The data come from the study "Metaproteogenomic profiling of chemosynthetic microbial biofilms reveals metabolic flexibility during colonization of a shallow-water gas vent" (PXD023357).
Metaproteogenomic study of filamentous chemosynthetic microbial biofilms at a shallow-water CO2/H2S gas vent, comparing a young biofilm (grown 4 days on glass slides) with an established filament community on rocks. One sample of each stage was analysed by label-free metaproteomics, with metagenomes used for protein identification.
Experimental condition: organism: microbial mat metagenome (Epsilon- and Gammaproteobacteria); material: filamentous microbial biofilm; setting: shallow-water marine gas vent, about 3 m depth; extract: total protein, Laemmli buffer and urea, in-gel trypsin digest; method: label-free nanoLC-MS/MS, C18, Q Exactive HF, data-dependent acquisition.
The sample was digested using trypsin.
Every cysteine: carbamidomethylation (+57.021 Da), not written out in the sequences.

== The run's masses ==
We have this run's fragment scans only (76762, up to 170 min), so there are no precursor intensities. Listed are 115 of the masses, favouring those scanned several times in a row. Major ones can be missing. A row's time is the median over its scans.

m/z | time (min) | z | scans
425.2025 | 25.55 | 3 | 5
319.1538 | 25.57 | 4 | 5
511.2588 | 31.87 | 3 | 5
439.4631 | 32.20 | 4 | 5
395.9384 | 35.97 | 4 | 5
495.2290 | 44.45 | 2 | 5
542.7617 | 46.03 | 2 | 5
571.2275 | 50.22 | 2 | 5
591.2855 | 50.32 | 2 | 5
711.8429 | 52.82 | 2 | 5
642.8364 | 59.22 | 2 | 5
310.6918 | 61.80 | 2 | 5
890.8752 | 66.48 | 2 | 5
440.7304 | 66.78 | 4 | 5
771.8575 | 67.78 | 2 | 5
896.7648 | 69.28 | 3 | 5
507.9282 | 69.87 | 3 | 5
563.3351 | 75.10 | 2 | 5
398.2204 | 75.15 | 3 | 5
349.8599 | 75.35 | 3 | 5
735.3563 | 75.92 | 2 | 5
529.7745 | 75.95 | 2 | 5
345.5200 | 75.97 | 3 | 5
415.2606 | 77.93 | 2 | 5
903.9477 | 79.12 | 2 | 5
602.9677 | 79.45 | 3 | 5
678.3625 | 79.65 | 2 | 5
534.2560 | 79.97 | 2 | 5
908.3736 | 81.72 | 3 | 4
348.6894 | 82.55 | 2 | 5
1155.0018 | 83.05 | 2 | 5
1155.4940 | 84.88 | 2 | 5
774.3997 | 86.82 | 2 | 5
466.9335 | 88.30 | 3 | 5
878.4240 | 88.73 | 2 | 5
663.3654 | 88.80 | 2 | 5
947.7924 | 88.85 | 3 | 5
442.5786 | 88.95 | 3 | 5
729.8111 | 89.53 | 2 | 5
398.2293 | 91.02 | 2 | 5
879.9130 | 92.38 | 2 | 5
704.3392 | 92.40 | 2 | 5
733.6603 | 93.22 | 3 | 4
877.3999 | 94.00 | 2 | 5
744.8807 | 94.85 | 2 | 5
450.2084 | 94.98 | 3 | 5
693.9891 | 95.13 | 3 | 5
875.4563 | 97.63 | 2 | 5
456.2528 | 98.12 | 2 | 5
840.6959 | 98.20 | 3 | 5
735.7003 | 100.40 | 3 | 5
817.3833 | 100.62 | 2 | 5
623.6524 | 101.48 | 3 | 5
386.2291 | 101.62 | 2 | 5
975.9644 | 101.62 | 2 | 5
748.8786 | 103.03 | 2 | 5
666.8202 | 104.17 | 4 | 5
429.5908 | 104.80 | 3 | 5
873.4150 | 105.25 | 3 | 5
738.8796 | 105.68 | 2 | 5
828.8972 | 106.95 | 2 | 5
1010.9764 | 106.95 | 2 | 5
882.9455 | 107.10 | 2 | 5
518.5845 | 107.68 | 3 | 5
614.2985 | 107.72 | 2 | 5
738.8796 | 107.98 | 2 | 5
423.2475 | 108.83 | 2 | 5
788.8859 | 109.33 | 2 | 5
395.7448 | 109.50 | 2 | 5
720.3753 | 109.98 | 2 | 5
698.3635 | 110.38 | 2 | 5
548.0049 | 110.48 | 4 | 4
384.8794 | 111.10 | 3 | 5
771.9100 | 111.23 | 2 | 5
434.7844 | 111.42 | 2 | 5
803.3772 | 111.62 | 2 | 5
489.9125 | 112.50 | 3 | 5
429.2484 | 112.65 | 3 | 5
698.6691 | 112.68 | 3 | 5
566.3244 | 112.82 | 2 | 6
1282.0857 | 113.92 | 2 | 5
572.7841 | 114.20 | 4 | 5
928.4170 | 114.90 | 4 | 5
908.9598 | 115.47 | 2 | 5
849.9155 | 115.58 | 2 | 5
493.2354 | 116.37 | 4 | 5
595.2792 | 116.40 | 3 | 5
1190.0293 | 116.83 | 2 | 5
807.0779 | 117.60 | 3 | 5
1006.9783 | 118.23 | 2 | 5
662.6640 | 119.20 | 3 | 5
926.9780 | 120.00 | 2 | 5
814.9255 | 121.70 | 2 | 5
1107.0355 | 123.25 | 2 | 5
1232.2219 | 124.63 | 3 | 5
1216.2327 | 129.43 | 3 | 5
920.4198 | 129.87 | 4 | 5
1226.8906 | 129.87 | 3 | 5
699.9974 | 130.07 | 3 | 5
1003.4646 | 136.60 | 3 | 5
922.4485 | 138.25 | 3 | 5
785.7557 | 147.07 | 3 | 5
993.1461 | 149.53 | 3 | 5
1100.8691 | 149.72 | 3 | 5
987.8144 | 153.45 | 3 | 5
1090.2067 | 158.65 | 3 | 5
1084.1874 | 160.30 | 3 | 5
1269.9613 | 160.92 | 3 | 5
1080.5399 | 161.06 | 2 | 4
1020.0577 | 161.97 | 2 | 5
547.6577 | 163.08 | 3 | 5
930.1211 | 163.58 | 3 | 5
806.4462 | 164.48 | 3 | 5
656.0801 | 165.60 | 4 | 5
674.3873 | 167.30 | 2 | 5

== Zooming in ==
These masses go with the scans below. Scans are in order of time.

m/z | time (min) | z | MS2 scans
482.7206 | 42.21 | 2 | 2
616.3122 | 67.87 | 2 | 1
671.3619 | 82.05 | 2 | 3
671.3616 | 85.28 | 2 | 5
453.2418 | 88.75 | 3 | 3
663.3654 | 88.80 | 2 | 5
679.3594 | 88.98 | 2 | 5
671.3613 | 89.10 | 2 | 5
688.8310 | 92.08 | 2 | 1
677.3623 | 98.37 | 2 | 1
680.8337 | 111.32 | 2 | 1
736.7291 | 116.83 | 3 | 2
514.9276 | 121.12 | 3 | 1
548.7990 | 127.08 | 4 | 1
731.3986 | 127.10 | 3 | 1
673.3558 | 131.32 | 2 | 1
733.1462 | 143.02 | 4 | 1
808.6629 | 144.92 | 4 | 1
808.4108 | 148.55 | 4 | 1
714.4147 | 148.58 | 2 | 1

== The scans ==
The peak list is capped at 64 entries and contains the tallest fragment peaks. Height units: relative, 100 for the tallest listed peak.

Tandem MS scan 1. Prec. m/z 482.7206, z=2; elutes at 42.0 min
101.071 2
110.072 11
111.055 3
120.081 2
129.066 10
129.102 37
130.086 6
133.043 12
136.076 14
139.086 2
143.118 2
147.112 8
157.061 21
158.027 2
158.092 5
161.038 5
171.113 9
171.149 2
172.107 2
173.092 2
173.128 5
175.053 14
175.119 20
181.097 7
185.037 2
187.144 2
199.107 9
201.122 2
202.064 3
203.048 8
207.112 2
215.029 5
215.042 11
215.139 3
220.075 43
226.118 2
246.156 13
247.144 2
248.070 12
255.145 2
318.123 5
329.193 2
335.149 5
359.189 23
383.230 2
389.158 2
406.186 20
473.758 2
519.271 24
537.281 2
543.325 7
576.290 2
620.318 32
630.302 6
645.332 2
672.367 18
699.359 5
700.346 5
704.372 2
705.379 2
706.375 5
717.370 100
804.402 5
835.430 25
Plausible peptides:
  CSPTLACR: near certain
Annotated peaks: 175.119 is y1 | 335.149 is y2 | 406.186 is y3 | 519.271 is y4 | 620.318 is y5 | 717.370 is y6 | 359.189 is y6 2+ | 804.402 is y7 | 248.070 is b2 | 158.092 is y1-NH3 | 318.123 is y2-NH3 | 389.158 is y3-NH3 | 699.359 is y6-H2O | 700.346 is y6-NH3 | 133.043 is a1 | 220.075 is a2 | 171.113 is int PT-CO | 181.097 is int PT-H2O | 187.144 is int TL-CO | 199.107 is int PT | 215.139 is int TL | 383.230 is int PTLA

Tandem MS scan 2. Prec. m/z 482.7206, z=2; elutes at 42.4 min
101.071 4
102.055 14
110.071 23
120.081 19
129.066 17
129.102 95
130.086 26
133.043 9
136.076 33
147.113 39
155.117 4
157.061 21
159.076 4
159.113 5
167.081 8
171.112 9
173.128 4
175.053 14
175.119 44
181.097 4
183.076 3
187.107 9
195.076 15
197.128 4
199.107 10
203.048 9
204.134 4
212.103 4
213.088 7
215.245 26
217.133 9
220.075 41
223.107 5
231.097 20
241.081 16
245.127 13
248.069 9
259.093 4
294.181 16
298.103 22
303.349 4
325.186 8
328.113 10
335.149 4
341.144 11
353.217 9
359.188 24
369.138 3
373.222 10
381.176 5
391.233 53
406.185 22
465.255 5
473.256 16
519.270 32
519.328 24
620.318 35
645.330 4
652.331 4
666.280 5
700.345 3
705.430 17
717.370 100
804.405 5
The same precursor as scan 1 and at about the same time. Recurring here: that scan's y1, y2, y3, y4, y5, y6, y6 2+ and y7.
Plausible peptides:
  CSPTLACR: near certain
Annotated peaks: 175.119 is y1 | 335.149 is y2 | 406.185 is y3 | 519.270 is y4 | 620.318 is y5 | 717.370 is y6 | 359.188 is y6 2+ | 804.405 is y7 | 248.069 is b2 | 700.345 is y6-NH3 | 133.043 is a1 | 220.075 is a2

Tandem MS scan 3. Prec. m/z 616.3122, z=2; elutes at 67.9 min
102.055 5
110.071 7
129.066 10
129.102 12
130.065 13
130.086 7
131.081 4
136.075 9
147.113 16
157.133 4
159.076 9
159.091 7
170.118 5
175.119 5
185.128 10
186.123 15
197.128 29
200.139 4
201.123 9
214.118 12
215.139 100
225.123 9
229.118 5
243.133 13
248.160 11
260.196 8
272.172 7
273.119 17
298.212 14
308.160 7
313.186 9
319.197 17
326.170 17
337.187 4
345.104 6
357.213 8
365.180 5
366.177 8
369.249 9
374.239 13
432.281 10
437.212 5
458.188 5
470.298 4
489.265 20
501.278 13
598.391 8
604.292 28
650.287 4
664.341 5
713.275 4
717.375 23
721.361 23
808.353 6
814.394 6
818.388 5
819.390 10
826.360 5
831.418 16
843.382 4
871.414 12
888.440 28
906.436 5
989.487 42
Plausible peptides:
  EITGNLDDNIK: near certain
Annotated peaks: 147.113 is y1 | 260.196 is y2 | 374.239 is y3 | 489.265 is y4 | 604.292 is y5 | 717.375 is y6 | 831.418 is y7 | 888.440 is y8 | 989.487 is y9 | 243.133 is b2 | 129.102 is y1-H2O | 130.086 is y1-NH3 | 357.213 is y3-NH3 | 814.394 is y7-NH3 | 871.414 is y8-NH3 | 225.123 is b2-H2O | 326.170 is b3-H2O | 102.055 is a1 | 215.139 is a2 | 131.081 is int TG-CO | 159.076 is int TG | 201.123 is int LD-CO | 229.118 is int LD | 273.119 is int TGN | 345.104 is int DDN | 458.188 is int NLDD

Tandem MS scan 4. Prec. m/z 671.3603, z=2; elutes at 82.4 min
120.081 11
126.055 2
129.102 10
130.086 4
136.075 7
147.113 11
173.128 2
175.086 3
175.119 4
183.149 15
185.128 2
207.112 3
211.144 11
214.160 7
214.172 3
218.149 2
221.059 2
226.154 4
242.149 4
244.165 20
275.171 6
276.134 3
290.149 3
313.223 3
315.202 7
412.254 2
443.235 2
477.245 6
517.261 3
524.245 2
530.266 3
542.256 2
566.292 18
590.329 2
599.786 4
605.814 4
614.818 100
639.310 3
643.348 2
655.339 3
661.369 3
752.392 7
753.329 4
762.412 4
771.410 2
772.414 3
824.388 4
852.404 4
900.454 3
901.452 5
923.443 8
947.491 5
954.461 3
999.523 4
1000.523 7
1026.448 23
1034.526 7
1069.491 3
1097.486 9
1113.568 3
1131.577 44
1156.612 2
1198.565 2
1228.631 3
Plausible peptides:
  IPPSGQTAIW[Oxidation]GAK: very likely
Annotated peaks: 147.113 is y1 | 218.149 is y2 | 275.171 is y3 | 477.245 is y4 | 590.329 is y5 | 661.369 is y6 | 762.412 is y7 | 947.491 is y9 | 1034.526 is y10 | 1131.577 is y11 | 566.292 is y11 2+ | 1228.631 is y12 | 614.818 is y12 2+ | 211.144 is b2 | 752.392 is b8 | 129.102 is y1-H2O | 130.086 is y1-NH3 | 1113.568 is y11-H2O | 605.814 is y12-H2O 2+ | 183.149 is a2 | 185.128 is int AI | 542.256 is int PSGQTA

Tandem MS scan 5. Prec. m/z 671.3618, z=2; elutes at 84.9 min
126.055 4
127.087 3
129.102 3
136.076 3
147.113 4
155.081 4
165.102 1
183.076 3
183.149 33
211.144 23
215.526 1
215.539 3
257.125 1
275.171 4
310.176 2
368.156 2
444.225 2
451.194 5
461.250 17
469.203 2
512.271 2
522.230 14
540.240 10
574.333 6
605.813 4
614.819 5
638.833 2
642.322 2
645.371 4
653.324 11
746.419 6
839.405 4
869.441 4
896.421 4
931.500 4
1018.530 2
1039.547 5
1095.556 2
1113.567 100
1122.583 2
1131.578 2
Same precursor as scan 4, but 2 min later. A modification may sit on another residue here, which would move the fragments between the two sites. Shared peaks include that scan's b2, y1, y3, y11 and y12 2+.
Plausible peptides:
  IPP[Oxidation]SGQTAIWGAK: very likely
Annotated peaks: 147.113 is y1 | 275.171 is y3 | 461.250 is y4 | 574.333 is y5 | 645.371 is y6 | 746.419 is y7 | 931.500 is y9 | 1018.530 is y10 | 1131.578 is y11 | 614.819 is y12 2+ | 211.144 is b2 | 129.102 is y1-H2O | 444.225 is y4-NH3 | 1113.567 is y11-H2O | 605.813 is y12-H2O 2+ | 183.149 is a2

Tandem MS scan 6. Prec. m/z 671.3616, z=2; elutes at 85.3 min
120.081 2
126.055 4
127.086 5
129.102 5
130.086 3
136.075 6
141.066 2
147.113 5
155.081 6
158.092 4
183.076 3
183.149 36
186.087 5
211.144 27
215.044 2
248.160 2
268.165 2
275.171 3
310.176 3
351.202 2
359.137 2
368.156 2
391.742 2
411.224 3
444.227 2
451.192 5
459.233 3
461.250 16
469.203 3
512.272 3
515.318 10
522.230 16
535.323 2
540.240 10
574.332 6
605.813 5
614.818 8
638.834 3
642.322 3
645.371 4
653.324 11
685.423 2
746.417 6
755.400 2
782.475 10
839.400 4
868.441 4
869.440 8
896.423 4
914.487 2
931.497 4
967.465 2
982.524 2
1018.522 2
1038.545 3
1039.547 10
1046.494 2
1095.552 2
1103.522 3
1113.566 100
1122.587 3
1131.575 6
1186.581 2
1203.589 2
The same precursor as scan 5 and at about the same time. Shared peaks include scan 5's y4, y5, y6, y7, y9, y10, y11 and y12 2+.
Plausible peptides:
  IPP[Oxidation]SGQTAIWGAK: very likely
Annotated peaks: 147.113 is y1 | 275.171 is y3 | 461.250 is y4 | 574.332 is y5 | 645.371 is y6 | 746.417 is y7 | 931.497 is y9 | 1018.522 is y10 | 1131.575 is y11 | 614.818 is y12 2+ | 211.144 is b2 | 411.224 is b4 | 129.102 is y1-H2O | 130.086 is y1-NH3 | 444.227 is y4-NH3 | 1113.566 is y11-H2O | 605.813 is y12-H2O 2+ | 183.149 is a2 | 158.092 is int GQ-CO | 186.087 is int GQ

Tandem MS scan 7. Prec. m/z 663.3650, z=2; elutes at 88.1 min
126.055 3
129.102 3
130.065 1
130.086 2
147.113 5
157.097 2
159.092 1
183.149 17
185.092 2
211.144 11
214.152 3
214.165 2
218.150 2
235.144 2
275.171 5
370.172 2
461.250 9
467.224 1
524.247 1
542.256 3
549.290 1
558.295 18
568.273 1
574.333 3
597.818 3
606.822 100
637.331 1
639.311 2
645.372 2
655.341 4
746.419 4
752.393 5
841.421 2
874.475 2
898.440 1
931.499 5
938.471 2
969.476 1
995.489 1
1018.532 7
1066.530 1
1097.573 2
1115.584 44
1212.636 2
Compared with scan 4, this peptide measures about 15.99 Da lighter. Recurring here: that scan's b2, b8, y1, y2 and y3. Moved by the same mass: that scan's y4 to 461.250, y5 to 574.333, y6 to 645.372, y7 to 746.419, y9 to 931.499.
Plausible peptides:
  IPPSGQTAIWGAK: near certain
Annotated peaks: 147.113 is y1 | 218.150 is y2 | 275.171 is y3 | 461.250 is y4 | 574.333 is y5 | 645.372 is y6 | 746.419 is y7 | 874.475 is y8 | 931.499 is y9 | 1018.532 is y10 | 1115.584 is y11 | 558.295 is y11 2+ | 1212.636 is y12 | 606.822 is y12 2+ | 211.144 is b2 | 752.393 is b8 | 129.102 is y1-H2O | 130.086 is y1-NH3 | 1097.573 is y11-H2O | 549.290 is y11-H2O 2+ | 597.818 is y12-H2O 2+ | 183.149 is a2 | 157.097 is int PS-CO | 185.092 is int PS | 370.172 is int PSGQ | 467.224 is int PPSGQ | 542.256 is int PSGQTA | 568.273 is int PPSGQT | 159.092 is immonium W

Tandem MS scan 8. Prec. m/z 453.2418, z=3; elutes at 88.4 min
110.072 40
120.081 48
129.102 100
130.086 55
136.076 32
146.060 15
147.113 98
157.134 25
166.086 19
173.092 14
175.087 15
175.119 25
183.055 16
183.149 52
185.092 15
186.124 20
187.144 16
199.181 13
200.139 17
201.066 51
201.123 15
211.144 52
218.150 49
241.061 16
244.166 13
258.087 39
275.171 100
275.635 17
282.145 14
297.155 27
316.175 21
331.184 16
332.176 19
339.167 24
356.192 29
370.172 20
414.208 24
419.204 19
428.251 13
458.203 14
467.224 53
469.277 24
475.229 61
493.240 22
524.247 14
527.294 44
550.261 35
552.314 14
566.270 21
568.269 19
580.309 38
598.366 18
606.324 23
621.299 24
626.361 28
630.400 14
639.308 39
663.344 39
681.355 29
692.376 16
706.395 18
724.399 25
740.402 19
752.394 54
Compared with scan 7, this peptide measures about 31.99 Da heavier. The peaks in common include that scan's b2, b8, y1, y2 and y3. Shifted by that mass: that scan's y4 to 493.240, y5 to 606.324.
Plausible peptides:
  IPPSGQTAIW[Dioxidation]GAK: very likely
Annotated peaks: 147.113 is y1 | 218.150 is y2 | 275.171 is y3 | 493.240 is y4 | 606.324 is y5 | 211.144 is b2 | 580.309 is b6 | 681.355 is b7 | 752.394 is b8 | 129.102 is y1-H2O | 130.086 is y1-NH3 | 200.139 is y2-H2O | 201.123 is y2-NH3 | 475.229 is y4-H2O | 663.344 is b7-H2O | 183.149 is a2 | 552.314 is a6 | 724.399 is a8 | 282.145 is int PPS | 339.167 is int PPSG | 370.172 is int PSGQ | 467.224 is int PPSGQ | 568.269 is int PPSGQT

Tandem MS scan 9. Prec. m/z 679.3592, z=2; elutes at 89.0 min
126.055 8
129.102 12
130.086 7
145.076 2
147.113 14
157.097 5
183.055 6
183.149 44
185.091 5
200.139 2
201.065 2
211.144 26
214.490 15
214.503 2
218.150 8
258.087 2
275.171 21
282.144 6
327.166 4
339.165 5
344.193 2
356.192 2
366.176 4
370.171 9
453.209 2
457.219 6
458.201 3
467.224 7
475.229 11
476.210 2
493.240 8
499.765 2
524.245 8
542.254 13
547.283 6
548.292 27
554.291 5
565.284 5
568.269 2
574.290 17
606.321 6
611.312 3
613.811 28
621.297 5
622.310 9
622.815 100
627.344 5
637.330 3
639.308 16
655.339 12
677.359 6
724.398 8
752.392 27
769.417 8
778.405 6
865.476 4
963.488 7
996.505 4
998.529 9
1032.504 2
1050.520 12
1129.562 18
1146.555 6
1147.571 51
Same neutral mass as scan 8, in a different charge state. Recurring here: scan 8's b2, b8, y1, y2, y3, y4 and y5.
Plausible peptides:
  IPPSGQTAIW[Dioxidation]GAK: very likely
Annotated peaks: 147.113 is y1 | 218.150 is y2 | 275.171 is y3 | 493.240 is y4 | 606.321 is y5 | 677.359 is y6 | 778.405 is y7 | 963.488 is y9 | 1050.520 is y10 | 1147.571 is y11 | 574.290 is y11 2+ | 622.815 is y12 2+ | 211.144 is b2 | 752.392 is b8 | 865.476 is b9 | 129.102 is y1-H2O | 130.086 is y1-NH3 | 200.139 is y2-H2O | 475.229 is y4-H2O | 476.210 is y4-NH3 | 1032.504 is y10-H2O | 1129.562 is y11-H2O | 565.284 is y11-H2O 2+ | 613.811 is y12-H2O 2+ | 183.149 is a2 | 724.398 is a8 | 157.097 is int PS-CO | 185.091 is int PS | 282.144 is int PPS | 339.165 is int PPSG | 370.171 is int PSGQ | 467.224 is int PPSGQ | 542.254 is int PSGQTA | 568.269 is int PPSGQT

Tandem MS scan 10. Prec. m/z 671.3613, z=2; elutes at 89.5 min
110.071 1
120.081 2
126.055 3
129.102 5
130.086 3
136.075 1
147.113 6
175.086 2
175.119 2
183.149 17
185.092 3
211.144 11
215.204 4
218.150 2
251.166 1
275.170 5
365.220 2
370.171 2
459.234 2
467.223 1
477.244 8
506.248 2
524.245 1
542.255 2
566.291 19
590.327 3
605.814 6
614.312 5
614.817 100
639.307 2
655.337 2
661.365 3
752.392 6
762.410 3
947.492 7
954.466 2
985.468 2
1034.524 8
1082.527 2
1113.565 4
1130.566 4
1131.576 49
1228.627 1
Same precursor as scan 6, but 4 min later. A modification may sit on another residue here, which would move the fragments between the two sites. Shared peaks include that scan's b2, y1, y3, y11 and y12 2+.
Plausible peptides:
  IPPSGQTAIW[Oxidation]GAK: very likely
Annotated peaks: 147.113 is y1 | 218.150 is y2 | 275.170 is y3 | 477.244 is y4 | 590.327 is y5 | 661.365 is y6 | 762.410 is y7 | 947.492 is y9 | 1034.524 is y10 | 1131.576 is y11 | 566.291 is y11 2+ | 1228.627 is y12 | 614.817 is y12 2+ | 211.144 is b2 | 752.392 is b8 | 129.102 is y1-H2O | 130.086 is y1-NH3 | 459.234 is y4-H2O | 1113.565 is y11-H2O | 605.814 is y12-H2O 2+ | 183.149 is a2 | 185.092 is int PS | 370.171 is int PSGQ | 467.223 is int PPSGQ | 542.255 is int PSGQTA

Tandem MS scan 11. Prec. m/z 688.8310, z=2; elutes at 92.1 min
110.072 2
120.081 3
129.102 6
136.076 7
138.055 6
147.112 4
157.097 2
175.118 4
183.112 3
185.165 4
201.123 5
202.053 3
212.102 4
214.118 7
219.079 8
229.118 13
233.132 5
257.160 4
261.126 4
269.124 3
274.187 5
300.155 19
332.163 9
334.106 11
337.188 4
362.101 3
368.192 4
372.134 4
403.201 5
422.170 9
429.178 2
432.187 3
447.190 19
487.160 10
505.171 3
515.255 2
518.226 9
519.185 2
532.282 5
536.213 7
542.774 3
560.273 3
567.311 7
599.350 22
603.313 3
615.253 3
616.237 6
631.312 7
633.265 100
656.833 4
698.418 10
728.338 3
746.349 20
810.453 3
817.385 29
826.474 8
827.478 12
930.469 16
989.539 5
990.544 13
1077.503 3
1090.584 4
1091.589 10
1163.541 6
Plausible peptides:
  LDAM[Oxidation]IAIPNCDK: near certain
Annotated peaks: 147.112 is y1 | 422.170 is y3 | 536.213 is y4 | 633.265 is y5 | 746.349 is y6 | 817.385 is y7 | 930.469 is y8 | 1077.503 is y9 | 229.118 is b2 | 300.155 is b3 | 447.190 is b4 | 560.273 is b5 | 631.312 is b6 | 129.102 is y1-H2O | 519.185 is y4-NH3 | 615.253 is y5-H2O | 616.237 is y5-NH3 | 728.338 is y6-H2O | 429.178 is b4-H2O | 567.311 is b6-CH4SO | 201.123 is a2 | 532.282 is a5 | 603.313 is a6 | 656.833 is p-CH4SO 2+ | 212.102 is int PN | 219.079 is int AM[Oxidation] | 233.132 is int M[Oxidation]I-CO | 261.126 is int M[Oxidation]I | 332.163 is int AM[Oxidation]I | 334.106 is int DAM[Oxidation] | 372.134 is int PNC | 403.201 is int AM[Oxidation]IA | 487.160 is int PNCD
Probably mixed in: VGGATYQVPVEVR/2 at m/z 687.87, with 157.097 is b2 | 175.118 is y1 | 214.118 is b3 | 274.187 is y2 | 599.350 is y5 | 698.418 is y6 | 826.474 is y7 | 989.539 is y8 | 1090.584 is y9

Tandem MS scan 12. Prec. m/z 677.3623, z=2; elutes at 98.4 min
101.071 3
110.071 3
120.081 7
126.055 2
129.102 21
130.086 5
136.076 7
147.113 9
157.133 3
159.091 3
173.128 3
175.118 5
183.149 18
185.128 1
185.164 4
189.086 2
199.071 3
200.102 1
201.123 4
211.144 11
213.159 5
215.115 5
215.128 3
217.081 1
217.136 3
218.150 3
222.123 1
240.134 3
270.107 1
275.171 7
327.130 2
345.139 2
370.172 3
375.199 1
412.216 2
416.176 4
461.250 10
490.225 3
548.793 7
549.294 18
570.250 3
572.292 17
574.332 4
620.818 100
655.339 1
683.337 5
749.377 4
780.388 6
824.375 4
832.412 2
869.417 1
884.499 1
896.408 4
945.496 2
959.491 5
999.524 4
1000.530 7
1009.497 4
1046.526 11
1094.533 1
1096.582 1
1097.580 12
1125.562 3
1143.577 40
Compared with scan 7, this peptide measures about 27.99 Da heavier. Recurring here: scan 7's b2, y1, y2, y3, y4 and y5. Moved by the same mass, divided by the ion's charge: that scan's b8 to 780.388, y9 to 959.491, y10 to 1046.526, y11 to 1143.577, y11 2+ to 572.292.
Plausible peptides:
  IPPSGQT[Formyl]AIWGAK: likely
Annotated peaks: 147.113 is y1 | 218.150 is y2 | 275.171 is y3 | 461.250 is y4 | 574.332 is y5 | 959.491 is y9 | 1046.526 is y10 | 1143.577 is y11 | 572.292 is y11 2+ | 620.818 is y12 2+ | 211.144 is b2 | 780.388 is b8 | 129.102 is y1-H2O | 130.086 is y1-NH3 | 201.123 is y2-NH3 | 1125.562 is y11-H2O | 183.149 is a2 | 157.133 is int AI-CO | 185.128 is int AI | 370.172 is int PSGQ | 570.250 is int PSGQT[Formyl]A | 101.071 is immonium Q | 159.091 is immonium W

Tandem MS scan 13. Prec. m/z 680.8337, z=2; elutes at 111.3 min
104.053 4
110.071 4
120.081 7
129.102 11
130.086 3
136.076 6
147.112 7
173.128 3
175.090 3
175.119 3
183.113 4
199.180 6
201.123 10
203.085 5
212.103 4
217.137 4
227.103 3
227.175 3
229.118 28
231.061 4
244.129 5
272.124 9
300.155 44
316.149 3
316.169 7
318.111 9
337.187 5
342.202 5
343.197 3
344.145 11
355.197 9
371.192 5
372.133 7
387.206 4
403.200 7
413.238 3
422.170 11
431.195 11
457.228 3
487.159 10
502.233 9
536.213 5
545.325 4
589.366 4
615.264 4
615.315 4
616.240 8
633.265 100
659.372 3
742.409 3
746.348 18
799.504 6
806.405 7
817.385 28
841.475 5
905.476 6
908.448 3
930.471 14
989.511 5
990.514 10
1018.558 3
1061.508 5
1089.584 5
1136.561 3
Against scan 11, this peptide measures about 15.99 Da lighter. The peaks in common include that scan's b3, y1, y3, y4, y5, y6, y7 and y8. Shifted by that mass: scan 11's b4 to 431.195, b6 to 615.315, y9 to 1061.508.
Plausible peptides:
  LDAMIAIPNCDK: near certain
Annotated peaks: 147.112 is y1 | 422.170 is y3 | 536.213 is y4 | 633.265 is y5 | 746.348 is y6 | 817.385 is y7 | 930.471 is y8 | 1061.508 is y9 | 229.118 is b2 | 300.155 is b3 | 431.195 is b4 | 615.315 is b6 | 129.102 is y1-H2O | 130.086 is y1-NH3 | 244.129 is y2-H2O | 616.240 is y5-NH3 | 457.228 is y8-NH3 2+ | 201.123 is a2 | 403.200 is a4 | 175.090 is int AM-CO | 203.085 is int AM | 212.103 is int PN | 316.169 is int AMI | 318.111 is int DAM | 372.133 is int PNC | 387.206 is int AMIA | 487.159 is int PNCD | 104.053 is immonium M

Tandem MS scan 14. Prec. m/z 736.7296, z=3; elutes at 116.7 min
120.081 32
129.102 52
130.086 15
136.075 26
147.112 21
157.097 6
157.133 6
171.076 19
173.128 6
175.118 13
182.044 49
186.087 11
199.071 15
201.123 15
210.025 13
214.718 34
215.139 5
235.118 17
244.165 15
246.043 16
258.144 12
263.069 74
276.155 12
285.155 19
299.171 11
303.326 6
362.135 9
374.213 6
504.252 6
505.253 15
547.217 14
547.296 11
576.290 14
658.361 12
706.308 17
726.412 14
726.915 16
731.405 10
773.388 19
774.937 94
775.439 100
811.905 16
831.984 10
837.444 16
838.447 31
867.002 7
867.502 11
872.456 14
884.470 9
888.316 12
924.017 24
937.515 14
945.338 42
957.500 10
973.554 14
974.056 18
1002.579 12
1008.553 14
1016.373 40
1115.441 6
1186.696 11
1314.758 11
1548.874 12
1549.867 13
Plausible peptides:
  DM[Oxidation]VNAIPHQAIKDGLLTVEK: near certain
Annotated peaks: 147.112 is y1 | 276.155 is y2 | 1002.579 is y9 | 1186.696 is y11 | 1314.758 is y12 | 726.412 is y13 2+ | 1548.874 is y14 | 774.937 is y14 2+ | 867.002 is y16 2+ | 924.017 is y17 2+ | 973.554 is y18 2+ | 263.069 is b2 | 362.135 is b3 | 547.217 is b5 | 129.102 is y1-H2O | 130.086 is y1-NH3 | 258.144 is y2-H2O | 199.071 is b2-CH4SO | 285.155 is int VNA | 299.171 is int NAI | 547.296 is int PHQAI | 726.915 is y13 2+ isotope | 775.439 is y14 2+ isotope | 867.502 is y16 2+ isotope | 974.056 is y18 2+ isotope | 1549.867 is y14 isotope

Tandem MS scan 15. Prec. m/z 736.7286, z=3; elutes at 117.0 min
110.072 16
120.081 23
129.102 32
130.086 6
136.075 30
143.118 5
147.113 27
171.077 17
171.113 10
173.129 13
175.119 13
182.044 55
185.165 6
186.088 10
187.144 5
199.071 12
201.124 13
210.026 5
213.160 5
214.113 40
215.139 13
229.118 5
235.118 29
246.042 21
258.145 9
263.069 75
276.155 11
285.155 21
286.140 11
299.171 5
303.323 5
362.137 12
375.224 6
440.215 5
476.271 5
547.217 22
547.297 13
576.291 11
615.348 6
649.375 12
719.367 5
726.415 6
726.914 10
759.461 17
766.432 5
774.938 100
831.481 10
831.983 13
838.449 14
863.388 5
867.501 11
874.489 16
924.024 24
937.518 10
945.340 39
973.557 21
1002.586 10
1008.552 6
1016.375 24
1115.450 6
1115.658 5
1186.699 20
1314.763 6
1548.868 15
The same precursor as scan 14 and at about the same time. The peaks in common include scan 14's y9, y11, y12, y13 2+, y14, y14 2+, y17 2+ and y18 2+.
Plausible peptides:
  DM[Oxidation]VNAIPHQAIKDGLLTVEK: near certain
Annotated peaks: 147.113 is y1 | 276.155 is y2 | 375.224 is y3 | 476.271 is y4 | 759.461 is y7 | 874.489 is y8 | 1002.586 is y9 | 1115.658 is y10 | 1186.699 is y11 | 1314.763 is y12 | 726.415 is y13 2+ | 1548.868 is y14 | 774.938 is y14 2+ | 831.481 is y15 2+ | 924.024 is y17 2+ | 973.557 is y18 2+ | 263.069 is b2 | 362.137 is b3 | 547.217 is b5 | 129.102 is y1-H2O | 130.086 is y1-NH3 | 258.145 is y2-H2O | 649.375 is y12-NH3 2+ | 766.432 is y14-NH3 2+ | 199.071 is b2-CH4SO | 143.118 is int GL-CO | 171.113 is int GL | 173.129 is int TV-CO | 186.088 is int NA | 187.144 is int LT-CO | 201.124 is int TV | 215.139 is int LT | 229.118 is int VE | 235.118 is int PH | 285.155 is int VNA | 286.140 is int DGL | 299.171 is int NAI | 547.297 is int PHQAI | 110.072 is immonium H | 726.914 is y13 2+ isotope | 831.983 is y15 2+ isotope

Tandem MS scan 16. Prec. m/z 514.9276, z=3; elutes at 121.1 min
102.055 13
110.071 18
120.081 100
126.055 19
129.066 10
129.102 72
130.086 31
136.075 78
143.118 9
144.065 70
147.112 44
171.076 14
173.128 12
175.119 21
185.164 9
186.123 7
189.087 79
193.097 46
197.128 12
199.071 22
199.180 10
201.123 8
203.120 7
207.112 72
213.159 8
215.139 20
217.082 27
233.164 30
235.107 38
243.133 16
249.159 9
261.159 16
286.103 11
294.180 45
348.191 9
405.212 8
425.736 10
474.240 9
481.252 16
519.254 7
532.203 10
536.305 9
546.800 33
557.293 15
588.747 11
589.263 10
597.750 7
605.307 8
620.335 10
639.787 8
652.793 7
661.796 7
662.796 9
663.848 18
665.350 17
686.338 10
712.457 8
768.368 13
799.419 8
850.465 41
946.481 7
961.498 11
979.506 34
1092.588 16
Plausible peptides:
  DTAYLEGKELEFK: near certain
Annotated peaks: 147.112 is y1 | 294.180 is y2 | 536.305 is y4 | 665.350 is y5 | 850.465 is y7 | 425.736 is y7 2+ | 979.506 is y8 | 1092.588 is y9 | 546.800 is y9 2+ | 663.848 is y11 2+ | 217.082 is b2 | 129.102 is y1-H2O | 130.086 is y1-NH3 | 405.212 is y3-H2O | 961.498 is y8-H2O | 481.252 is y8-H2O 2+ | 199.071 is b2-H2O | 189.087 is a2 | 186.123 is int GK | 207.112 is int AY-CO | 215.139 is int LE-CO | 235.107 is int AY | 243.133 is int LE | 348.191 is int AYL | 102.055 is immonium E | 120.081 is immonium F | 136.075 is immonium Y

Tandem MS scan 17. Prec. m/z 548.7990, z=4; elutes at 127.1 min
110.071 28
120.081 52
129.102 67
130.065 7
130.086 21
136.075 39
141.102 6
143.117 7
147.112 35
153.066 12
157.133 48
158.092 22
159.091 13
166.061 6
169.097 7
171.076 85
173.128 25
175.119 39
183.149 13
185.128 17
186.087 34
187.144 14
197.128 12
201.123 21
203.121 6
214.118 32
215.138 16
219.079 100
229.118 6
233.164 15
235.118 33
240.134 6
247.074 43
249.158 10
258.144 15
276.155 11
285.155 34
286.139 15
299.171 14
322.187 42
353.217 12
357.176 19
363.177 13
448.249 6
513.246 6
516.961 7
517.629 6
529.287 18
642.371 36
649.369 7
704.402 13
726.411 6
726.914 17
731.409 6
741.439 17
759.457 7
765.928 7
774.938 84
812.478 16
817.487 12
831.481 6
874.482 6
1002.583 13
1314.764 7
Relative to scan 15, this peptide measures about 16.00 Da lighter. The peaks in common include that scan's y2, y7, y8, y9, y12, y13 2+, y14 2+ and y15 2+. Shifted by that mass: that scan's b2 to 247.074.
Plausible peptides:
  DMVNAIPHQAIKDGLLTVEK: near certain
Annotated peaks: 147.112 is y1 | 276.155 is y2 | 759.457 is y7 | 874.482 is y8 | 1002.583 is y9 | 1314.764 is y12 | 726.411 is y13 2+ | 774.938 is y14 2+ | 516.961 is y14 3+ | 831.481 is y15 2+ | 649.369 is y18 3+ | 247.074 is b2 | 129.102 is y1-H2O | 130.086 is y1-NH3 | 258.144 is y2-H2O | 741.439 is y7-H2O | 765.928 is y14-H2O 2+ | 219.079 is a2 | 285.155 is int VNA | 286.139 is int DGL | 299.171 is int NAI | 363.177 is int PHQ | 110.071 is immonium H

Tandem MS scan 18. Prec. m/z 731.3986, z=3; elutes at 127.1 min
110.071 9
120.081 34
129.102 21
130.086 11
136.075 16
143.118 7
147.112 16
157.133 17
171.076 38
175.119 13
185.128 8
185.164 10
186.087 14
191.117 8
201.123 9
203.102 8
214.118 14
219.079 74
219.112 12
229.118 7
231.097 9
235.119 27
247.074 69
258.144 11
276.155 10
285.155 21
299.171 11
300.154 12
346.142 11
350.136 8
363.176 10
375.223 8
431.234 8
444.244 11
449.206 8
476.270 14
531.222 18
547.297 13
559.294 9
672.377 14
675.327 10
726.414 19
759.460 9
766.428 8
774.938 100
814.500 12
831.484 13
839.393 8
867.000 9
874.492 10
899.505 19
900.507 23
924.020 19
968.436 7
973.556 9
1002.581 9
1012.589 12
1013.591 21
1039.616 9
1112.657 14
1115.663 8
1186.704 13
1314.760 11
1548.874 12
The same neutral mass as scan 17, in a different charge state and at about the same time. Recurring here: scan 17's y2, y7, y8, y9, y12, y13 2+, y14 2+ and y15 2+.
Plausible peptides:
  DMVNAIPHQAIKDGLLTVEK: near certain
Annotated peaks: 147.112 is y1 | 276.155 is y2 | 375.223 is y3 | 476.270 is y4 | 759.460 is y7 | 874.492 is y8 | 1002.581 is y9 | 1115.663 is y10 | 1186.704 is y11 | 1314.760 is y12 | 726.414 is y13 2+ | 1548.874 is y14 | 774.938 is y14 2+ | 831.484 is y15 2+ | 867.000 is y16 2+ | 924.020 is y17 2+ | 973.556 is y18 2+ | 247.074 is b2 | 346.142 is b3 | 531.222 is b5 | 129.102 is y1-H2O | 130.086 is y1-NH3 | 258.144 is y2-H2O | 766.428 is y14-NH3 2+ | 219.079 is a2 | 157.133 is int AI-CO | 185.128 is int AI | 186.087 is int NA | 201.123 is int TV | 214.118 is int VN | 229.118 is int VE | 235.119 is int PH | 285.155 is int VNA | 299.171 is int NAI | 363.176 is int PHQ | 547.297 is int PHQAI | 110.071 is immonium H

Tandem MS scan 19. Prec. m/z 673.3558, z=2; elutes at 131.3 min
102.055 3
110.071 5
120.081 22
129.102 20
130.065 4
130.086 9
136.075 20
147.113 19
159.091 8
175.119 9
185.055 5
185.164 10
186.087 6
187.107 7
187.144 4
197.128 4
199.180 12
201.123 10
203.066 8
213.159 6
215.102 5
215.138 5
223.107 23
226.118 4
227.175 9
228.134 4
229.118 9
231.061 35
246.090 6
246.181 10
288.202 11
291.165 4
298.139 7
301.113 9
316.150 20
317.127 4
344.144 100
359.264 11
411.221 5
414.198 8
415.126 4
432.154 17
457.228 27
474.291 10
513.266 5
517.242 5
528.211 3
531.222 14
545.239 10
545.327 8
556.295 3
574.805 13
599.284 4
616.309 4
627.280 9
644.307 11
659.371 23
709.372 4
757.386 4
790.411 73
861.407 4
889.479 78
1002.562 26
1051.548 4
Plausible peptides:
  DDLLVMNADIVK: near certain
Annotated peaks: 147.113 is y1 | 246.181 is y2 | 359.264 is y3 | 474.291 is y4 | 545.327 is y5 | 659.371 is y6 | 790.411 is y7 | 889.479 is y8 | 1002.562 is y9 | 231.061 is b2 | 344.144 is b3 | 457.228 is b4 | 556.295 is b5 | 129.102 is y1-H2O | 130.086 is y1-NH3 | 203.066 is a2 | 316.150 is a3 | 185.164 is int LV-CO | 186.087 is int NA | 199.180 is int LL-CO | 201.123 is int DL-CO | 213.159 is int LV | 227.175 is int LL | 229.118 is int DL | 246.090 is int MN | 301.113 is int NAD | 317.127 is int MNA | 414.198 is int NADI | 432.154 is int MNAD

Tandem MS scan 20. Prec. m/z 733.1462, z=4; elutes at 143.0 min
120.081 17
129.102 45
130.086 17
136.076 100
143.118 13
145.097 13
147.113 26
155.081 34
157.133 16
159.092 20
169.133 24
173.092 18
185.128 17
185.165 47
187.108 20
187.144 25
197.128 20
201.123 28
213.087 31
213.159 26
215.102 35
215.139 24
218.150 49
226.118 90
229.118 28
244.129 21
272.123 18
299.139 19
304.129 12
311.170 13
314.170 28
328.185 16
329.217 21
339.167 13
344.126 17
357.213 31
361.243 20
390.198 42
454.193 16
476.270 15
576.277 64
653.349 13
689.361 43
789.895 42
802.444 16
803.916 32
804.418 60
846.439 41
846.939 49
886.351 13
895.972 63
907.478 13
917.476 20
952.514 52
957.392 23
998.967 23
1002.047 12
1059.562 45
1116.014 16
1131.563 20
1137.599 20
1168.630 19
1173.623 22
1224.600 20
Plausible peptides:
  ATALVEAGVDVIVLDSAHGHSQGIIDTLK: near certain
Annotated peaks: 147.113 is y1 | 361.243 is y3 | 476.270 is y4 | 1168.630 is y11 | 653.349 is y12 2+ | 789.895 is y15 2+ | 846.439 is y16 2+ | 895.972 is y17 2+ | 952.514 is y18 2+ | 1002.047 is y19 2+ | 1059.562 is y20 2+ | 1137.599 is y22 2+ | 173.092 is b2 | 244.129 is b3 | 357.213 is b4 | 129.102 is y1-H2O | 130.086 is y1-NH3 | 155.081 is b2-H2O | 226.118 is b3-H2O | 145.097 is a2 | 329.217 is a4 | 272.123 is int GVD | 314.170 is int VDV | 328.185 is int DVI | 846.939 is y16 2+ isotope

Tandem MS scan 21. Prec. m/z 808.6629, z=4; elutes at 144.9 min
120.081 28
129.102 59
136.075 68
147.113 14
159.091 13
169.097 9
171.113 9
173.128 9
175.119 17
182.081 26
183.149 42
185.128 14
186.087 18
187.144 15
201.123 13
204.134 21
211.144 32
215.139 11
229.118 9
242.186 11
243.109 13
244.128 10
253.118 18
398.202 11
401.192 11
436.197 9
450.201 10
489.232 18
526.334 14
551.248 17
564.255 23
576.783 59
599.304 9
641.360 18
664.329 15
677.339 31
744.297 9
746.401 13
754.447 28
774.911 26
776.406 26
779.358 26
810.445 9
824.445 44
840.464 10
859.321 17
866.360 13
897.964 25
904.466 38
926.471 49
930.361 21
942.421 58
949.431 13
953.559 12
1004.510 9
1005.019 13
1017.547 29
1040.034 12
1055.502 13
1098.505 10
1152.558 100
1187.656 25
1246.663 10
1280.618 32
Plausible peptides:
  LKNAVDIPGFDHALGVM[Oxidation]GVGAPLYDLTMDGK with an M+1 precursor: near certain
Annotated peaks: 147.113 is y1 | 204.134 is y2 | 450.201 is y4 | 551.248 is y5 | 664.329 is y6 | 779.358 is y7 | 942.421 is y8 | 1055.502 is y9 | 1152.558 is y10 | 576.783 is y10 2+ | 1280.618 is y12 | 242.186 is b2 | 526.334 is b5 | 641.360 is b6 | 754.447 is b7 | 746.401 is b14 2+ | 774.911 is b15 2+ | 824.445 is b16 2+ | 897.964 is b17 2+ | 926.471 is b18 2+ | 1004.510 is b20 2+ | 1040.034 is b21 2+ | 129.102 is y1-H2O | 169.097 is int AP | 171.113 is int AV | 183.149 is int IP-CO | 185.128 is int AL | 186.087 is int NA | 187.144 is int LT-CO | 201.123 is int DI-CO | 211.144 is int IP | 215.139 is int LT | 229.118 is int DI | 489.232 is int PLYD | 120.081 is immonium F | 136.075 is immonium Y | 1005.019 is b20 2+ isotope

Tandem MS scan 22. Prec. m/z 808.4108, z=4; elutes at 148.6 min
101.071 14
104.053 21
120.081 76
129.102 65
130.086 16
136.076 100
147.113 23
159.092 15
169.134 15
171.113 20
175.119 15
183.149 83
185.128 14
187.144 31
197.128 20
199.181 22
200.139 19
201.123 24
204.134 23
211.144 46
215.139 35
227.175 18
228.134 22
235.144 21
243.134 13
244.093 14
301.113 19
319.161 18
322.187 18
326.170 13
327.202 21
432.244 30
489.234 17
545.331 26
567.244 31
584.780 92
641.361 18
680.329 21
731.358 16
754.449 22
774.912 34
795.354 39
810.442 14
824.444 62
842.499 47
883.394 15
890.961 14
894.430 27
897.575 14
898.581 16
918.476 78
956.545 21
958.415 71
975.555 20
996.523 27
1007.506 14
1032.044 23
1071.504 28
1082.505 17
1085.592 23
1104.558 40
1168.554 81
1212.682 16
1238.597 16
Plausible peptides:
  LKNAVDIPGFDHALGVMGVGAPLYDLTM[Oxidation]DGK: near certain
Annotated peaks: 147.113 is y1 | 204.134 is y2 | 319.161 is y3 | 567.244 is y5 | 680.329 is y6 | 795.354 is y7 | 958.415 is y8 | 1071.504 is y9 | 1168.554 is y10 | 584.780 is y10 2+ | 641.361 is b6 | 754.449 is b7 | 774.912 is b15 2+ | 824.444 is b16 2+ | 918.476 is b18 2+ | 996.523 is b20 2+ | 1032.044 is b21 2+ | 129.102 is y1-H2O | 130.086 is y1-NH3 | 731.358 is y7-CH4SO | 1007.506 is y9-CH4SO | 1104.558 is y10-CH4SO | 171.113 is int AV | 183.149 is int IP-CO | 185.128 is int AL | 187.144 is int LT-CO | 197.128 is int LT-H2O | 211.144 is int IP | 215.139 is int LT | 228.134 is int VGA | 322.187 is int HAL | 326.170 is int DIP | 489.234 is int PLYD | 104.053 is immonium M | 120.081 is immonium F | 136.076 is immonium Y

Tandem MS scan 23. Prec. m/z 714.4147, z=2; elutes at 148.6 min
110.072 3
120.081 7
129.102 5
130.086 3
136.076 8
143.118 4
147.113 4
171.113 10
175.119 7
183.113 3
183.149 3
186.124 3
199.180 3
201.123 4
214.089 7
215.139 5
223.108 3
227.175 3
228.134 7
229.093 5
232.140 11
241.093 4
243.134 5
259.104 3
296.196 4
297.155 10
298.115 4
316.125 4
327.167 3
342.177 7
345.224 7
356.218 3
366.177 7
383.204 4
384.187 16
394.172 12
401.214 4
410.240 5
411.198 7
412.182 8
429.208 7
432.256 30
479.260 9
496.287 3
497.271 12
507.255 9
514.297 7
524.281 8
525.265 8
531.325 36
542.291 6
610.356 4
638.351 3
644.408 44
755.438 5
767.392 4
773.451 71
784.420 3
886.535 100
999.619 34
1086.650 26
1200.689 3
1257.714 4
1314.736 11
Plausible peptides:
  LGGNSLLEIVSLGR: near certain
Annotated peaks: 175.119 is y1 | 232.140 is y2 | 345.224 is y3 | 432.256 is y4 | 531.325 is y5 | 644.408 is y6 | 773.451 is y7 | 886.535 is y8 | 999.619 is y9 | 1086.650 is y10 | 1200.689 is y11 | 1257.714 is y12 | 1314.736 is y13 | 171.113 is b2 | 228.134 is b3 | 342.177 is b4 | 429.208 is b5 | 542.291 is b6 | 784.420 is b8 | 514.297 is y5-NH3 | 755.438 is y7-H2O | 411.198 is b5-H2O | 412.182 is b5-NH3 | 524.281 is b6-H2O | 525.265 is b6-NH3 | 638.351 is b7-NH3 | 767.392 is b8-NH3 | 143.118 is a2 | 401.214 is a5 | 183.113 is int SL-H2O | 199.180 is int LL-CO | 201.123 is int SL | 215.139 is int LE-CO | 227.175 is int LL | 229.093 is int GGN | 241.093 is int GNS-H2O | 243.134 is int LE | 259.104 is int GNS | 316.125 is int GGNS | 356.218 is int LLE

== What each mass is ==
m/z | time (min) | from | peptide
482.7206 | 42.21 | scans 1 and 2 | CSPTLACR
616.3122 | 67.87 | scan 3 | EITGNLDDNIK
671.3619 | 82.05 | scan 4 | IPPSGQTAIW[Oxidation]GAK
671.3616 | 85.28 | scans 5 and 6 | IPP[Oxidation]SGQTAIWGAK
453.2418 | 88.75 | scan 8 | IPPSGQTAIW[Dioxidation]GAK
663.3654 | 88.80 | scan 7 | IPPSGQTAIWGAK
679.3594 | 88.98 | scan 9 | IPPSGQTAIW[Dioxidation]GAK
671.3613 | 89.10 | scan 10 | IPPSGQTAIW[Oxidation]GAK
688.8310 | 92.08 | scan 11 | LDAM[Oxidation]IAIPNCDK
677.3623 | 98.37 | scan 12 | IPPSGQT[Formyl]AIWGAK (uncertain)
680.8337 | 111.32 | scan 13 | LDAMIAIPNCDK
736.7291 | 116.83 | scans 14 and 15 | DM[Oxidation]VNAIPHQAIKDGLLTVEK
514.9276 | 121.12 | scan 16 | DTAYLEGKELEFK
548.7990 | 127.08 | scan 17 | DMVNAIPHQAIKDGLLTVEK
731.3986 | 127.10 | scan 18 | DMVNAIPHQAIKDGLLTVEK
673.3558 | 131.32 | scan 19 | DDLLVMNADIVK
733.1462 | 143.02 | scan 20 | ATALVEAGVDVIVLDSAHGHSQGIIDTLK
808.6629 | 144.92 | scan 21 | LKNAVDIPGFDHALGVM[Oxidation]GVGAPLYDLTMDGK with an M+1 precursor
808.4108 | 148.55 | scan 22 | LKNAVDIPGFDHALGVMGVGAPLYDLTM[Oxidation]DGK
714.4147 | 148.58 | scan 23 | LGGNSLLEIVSLGR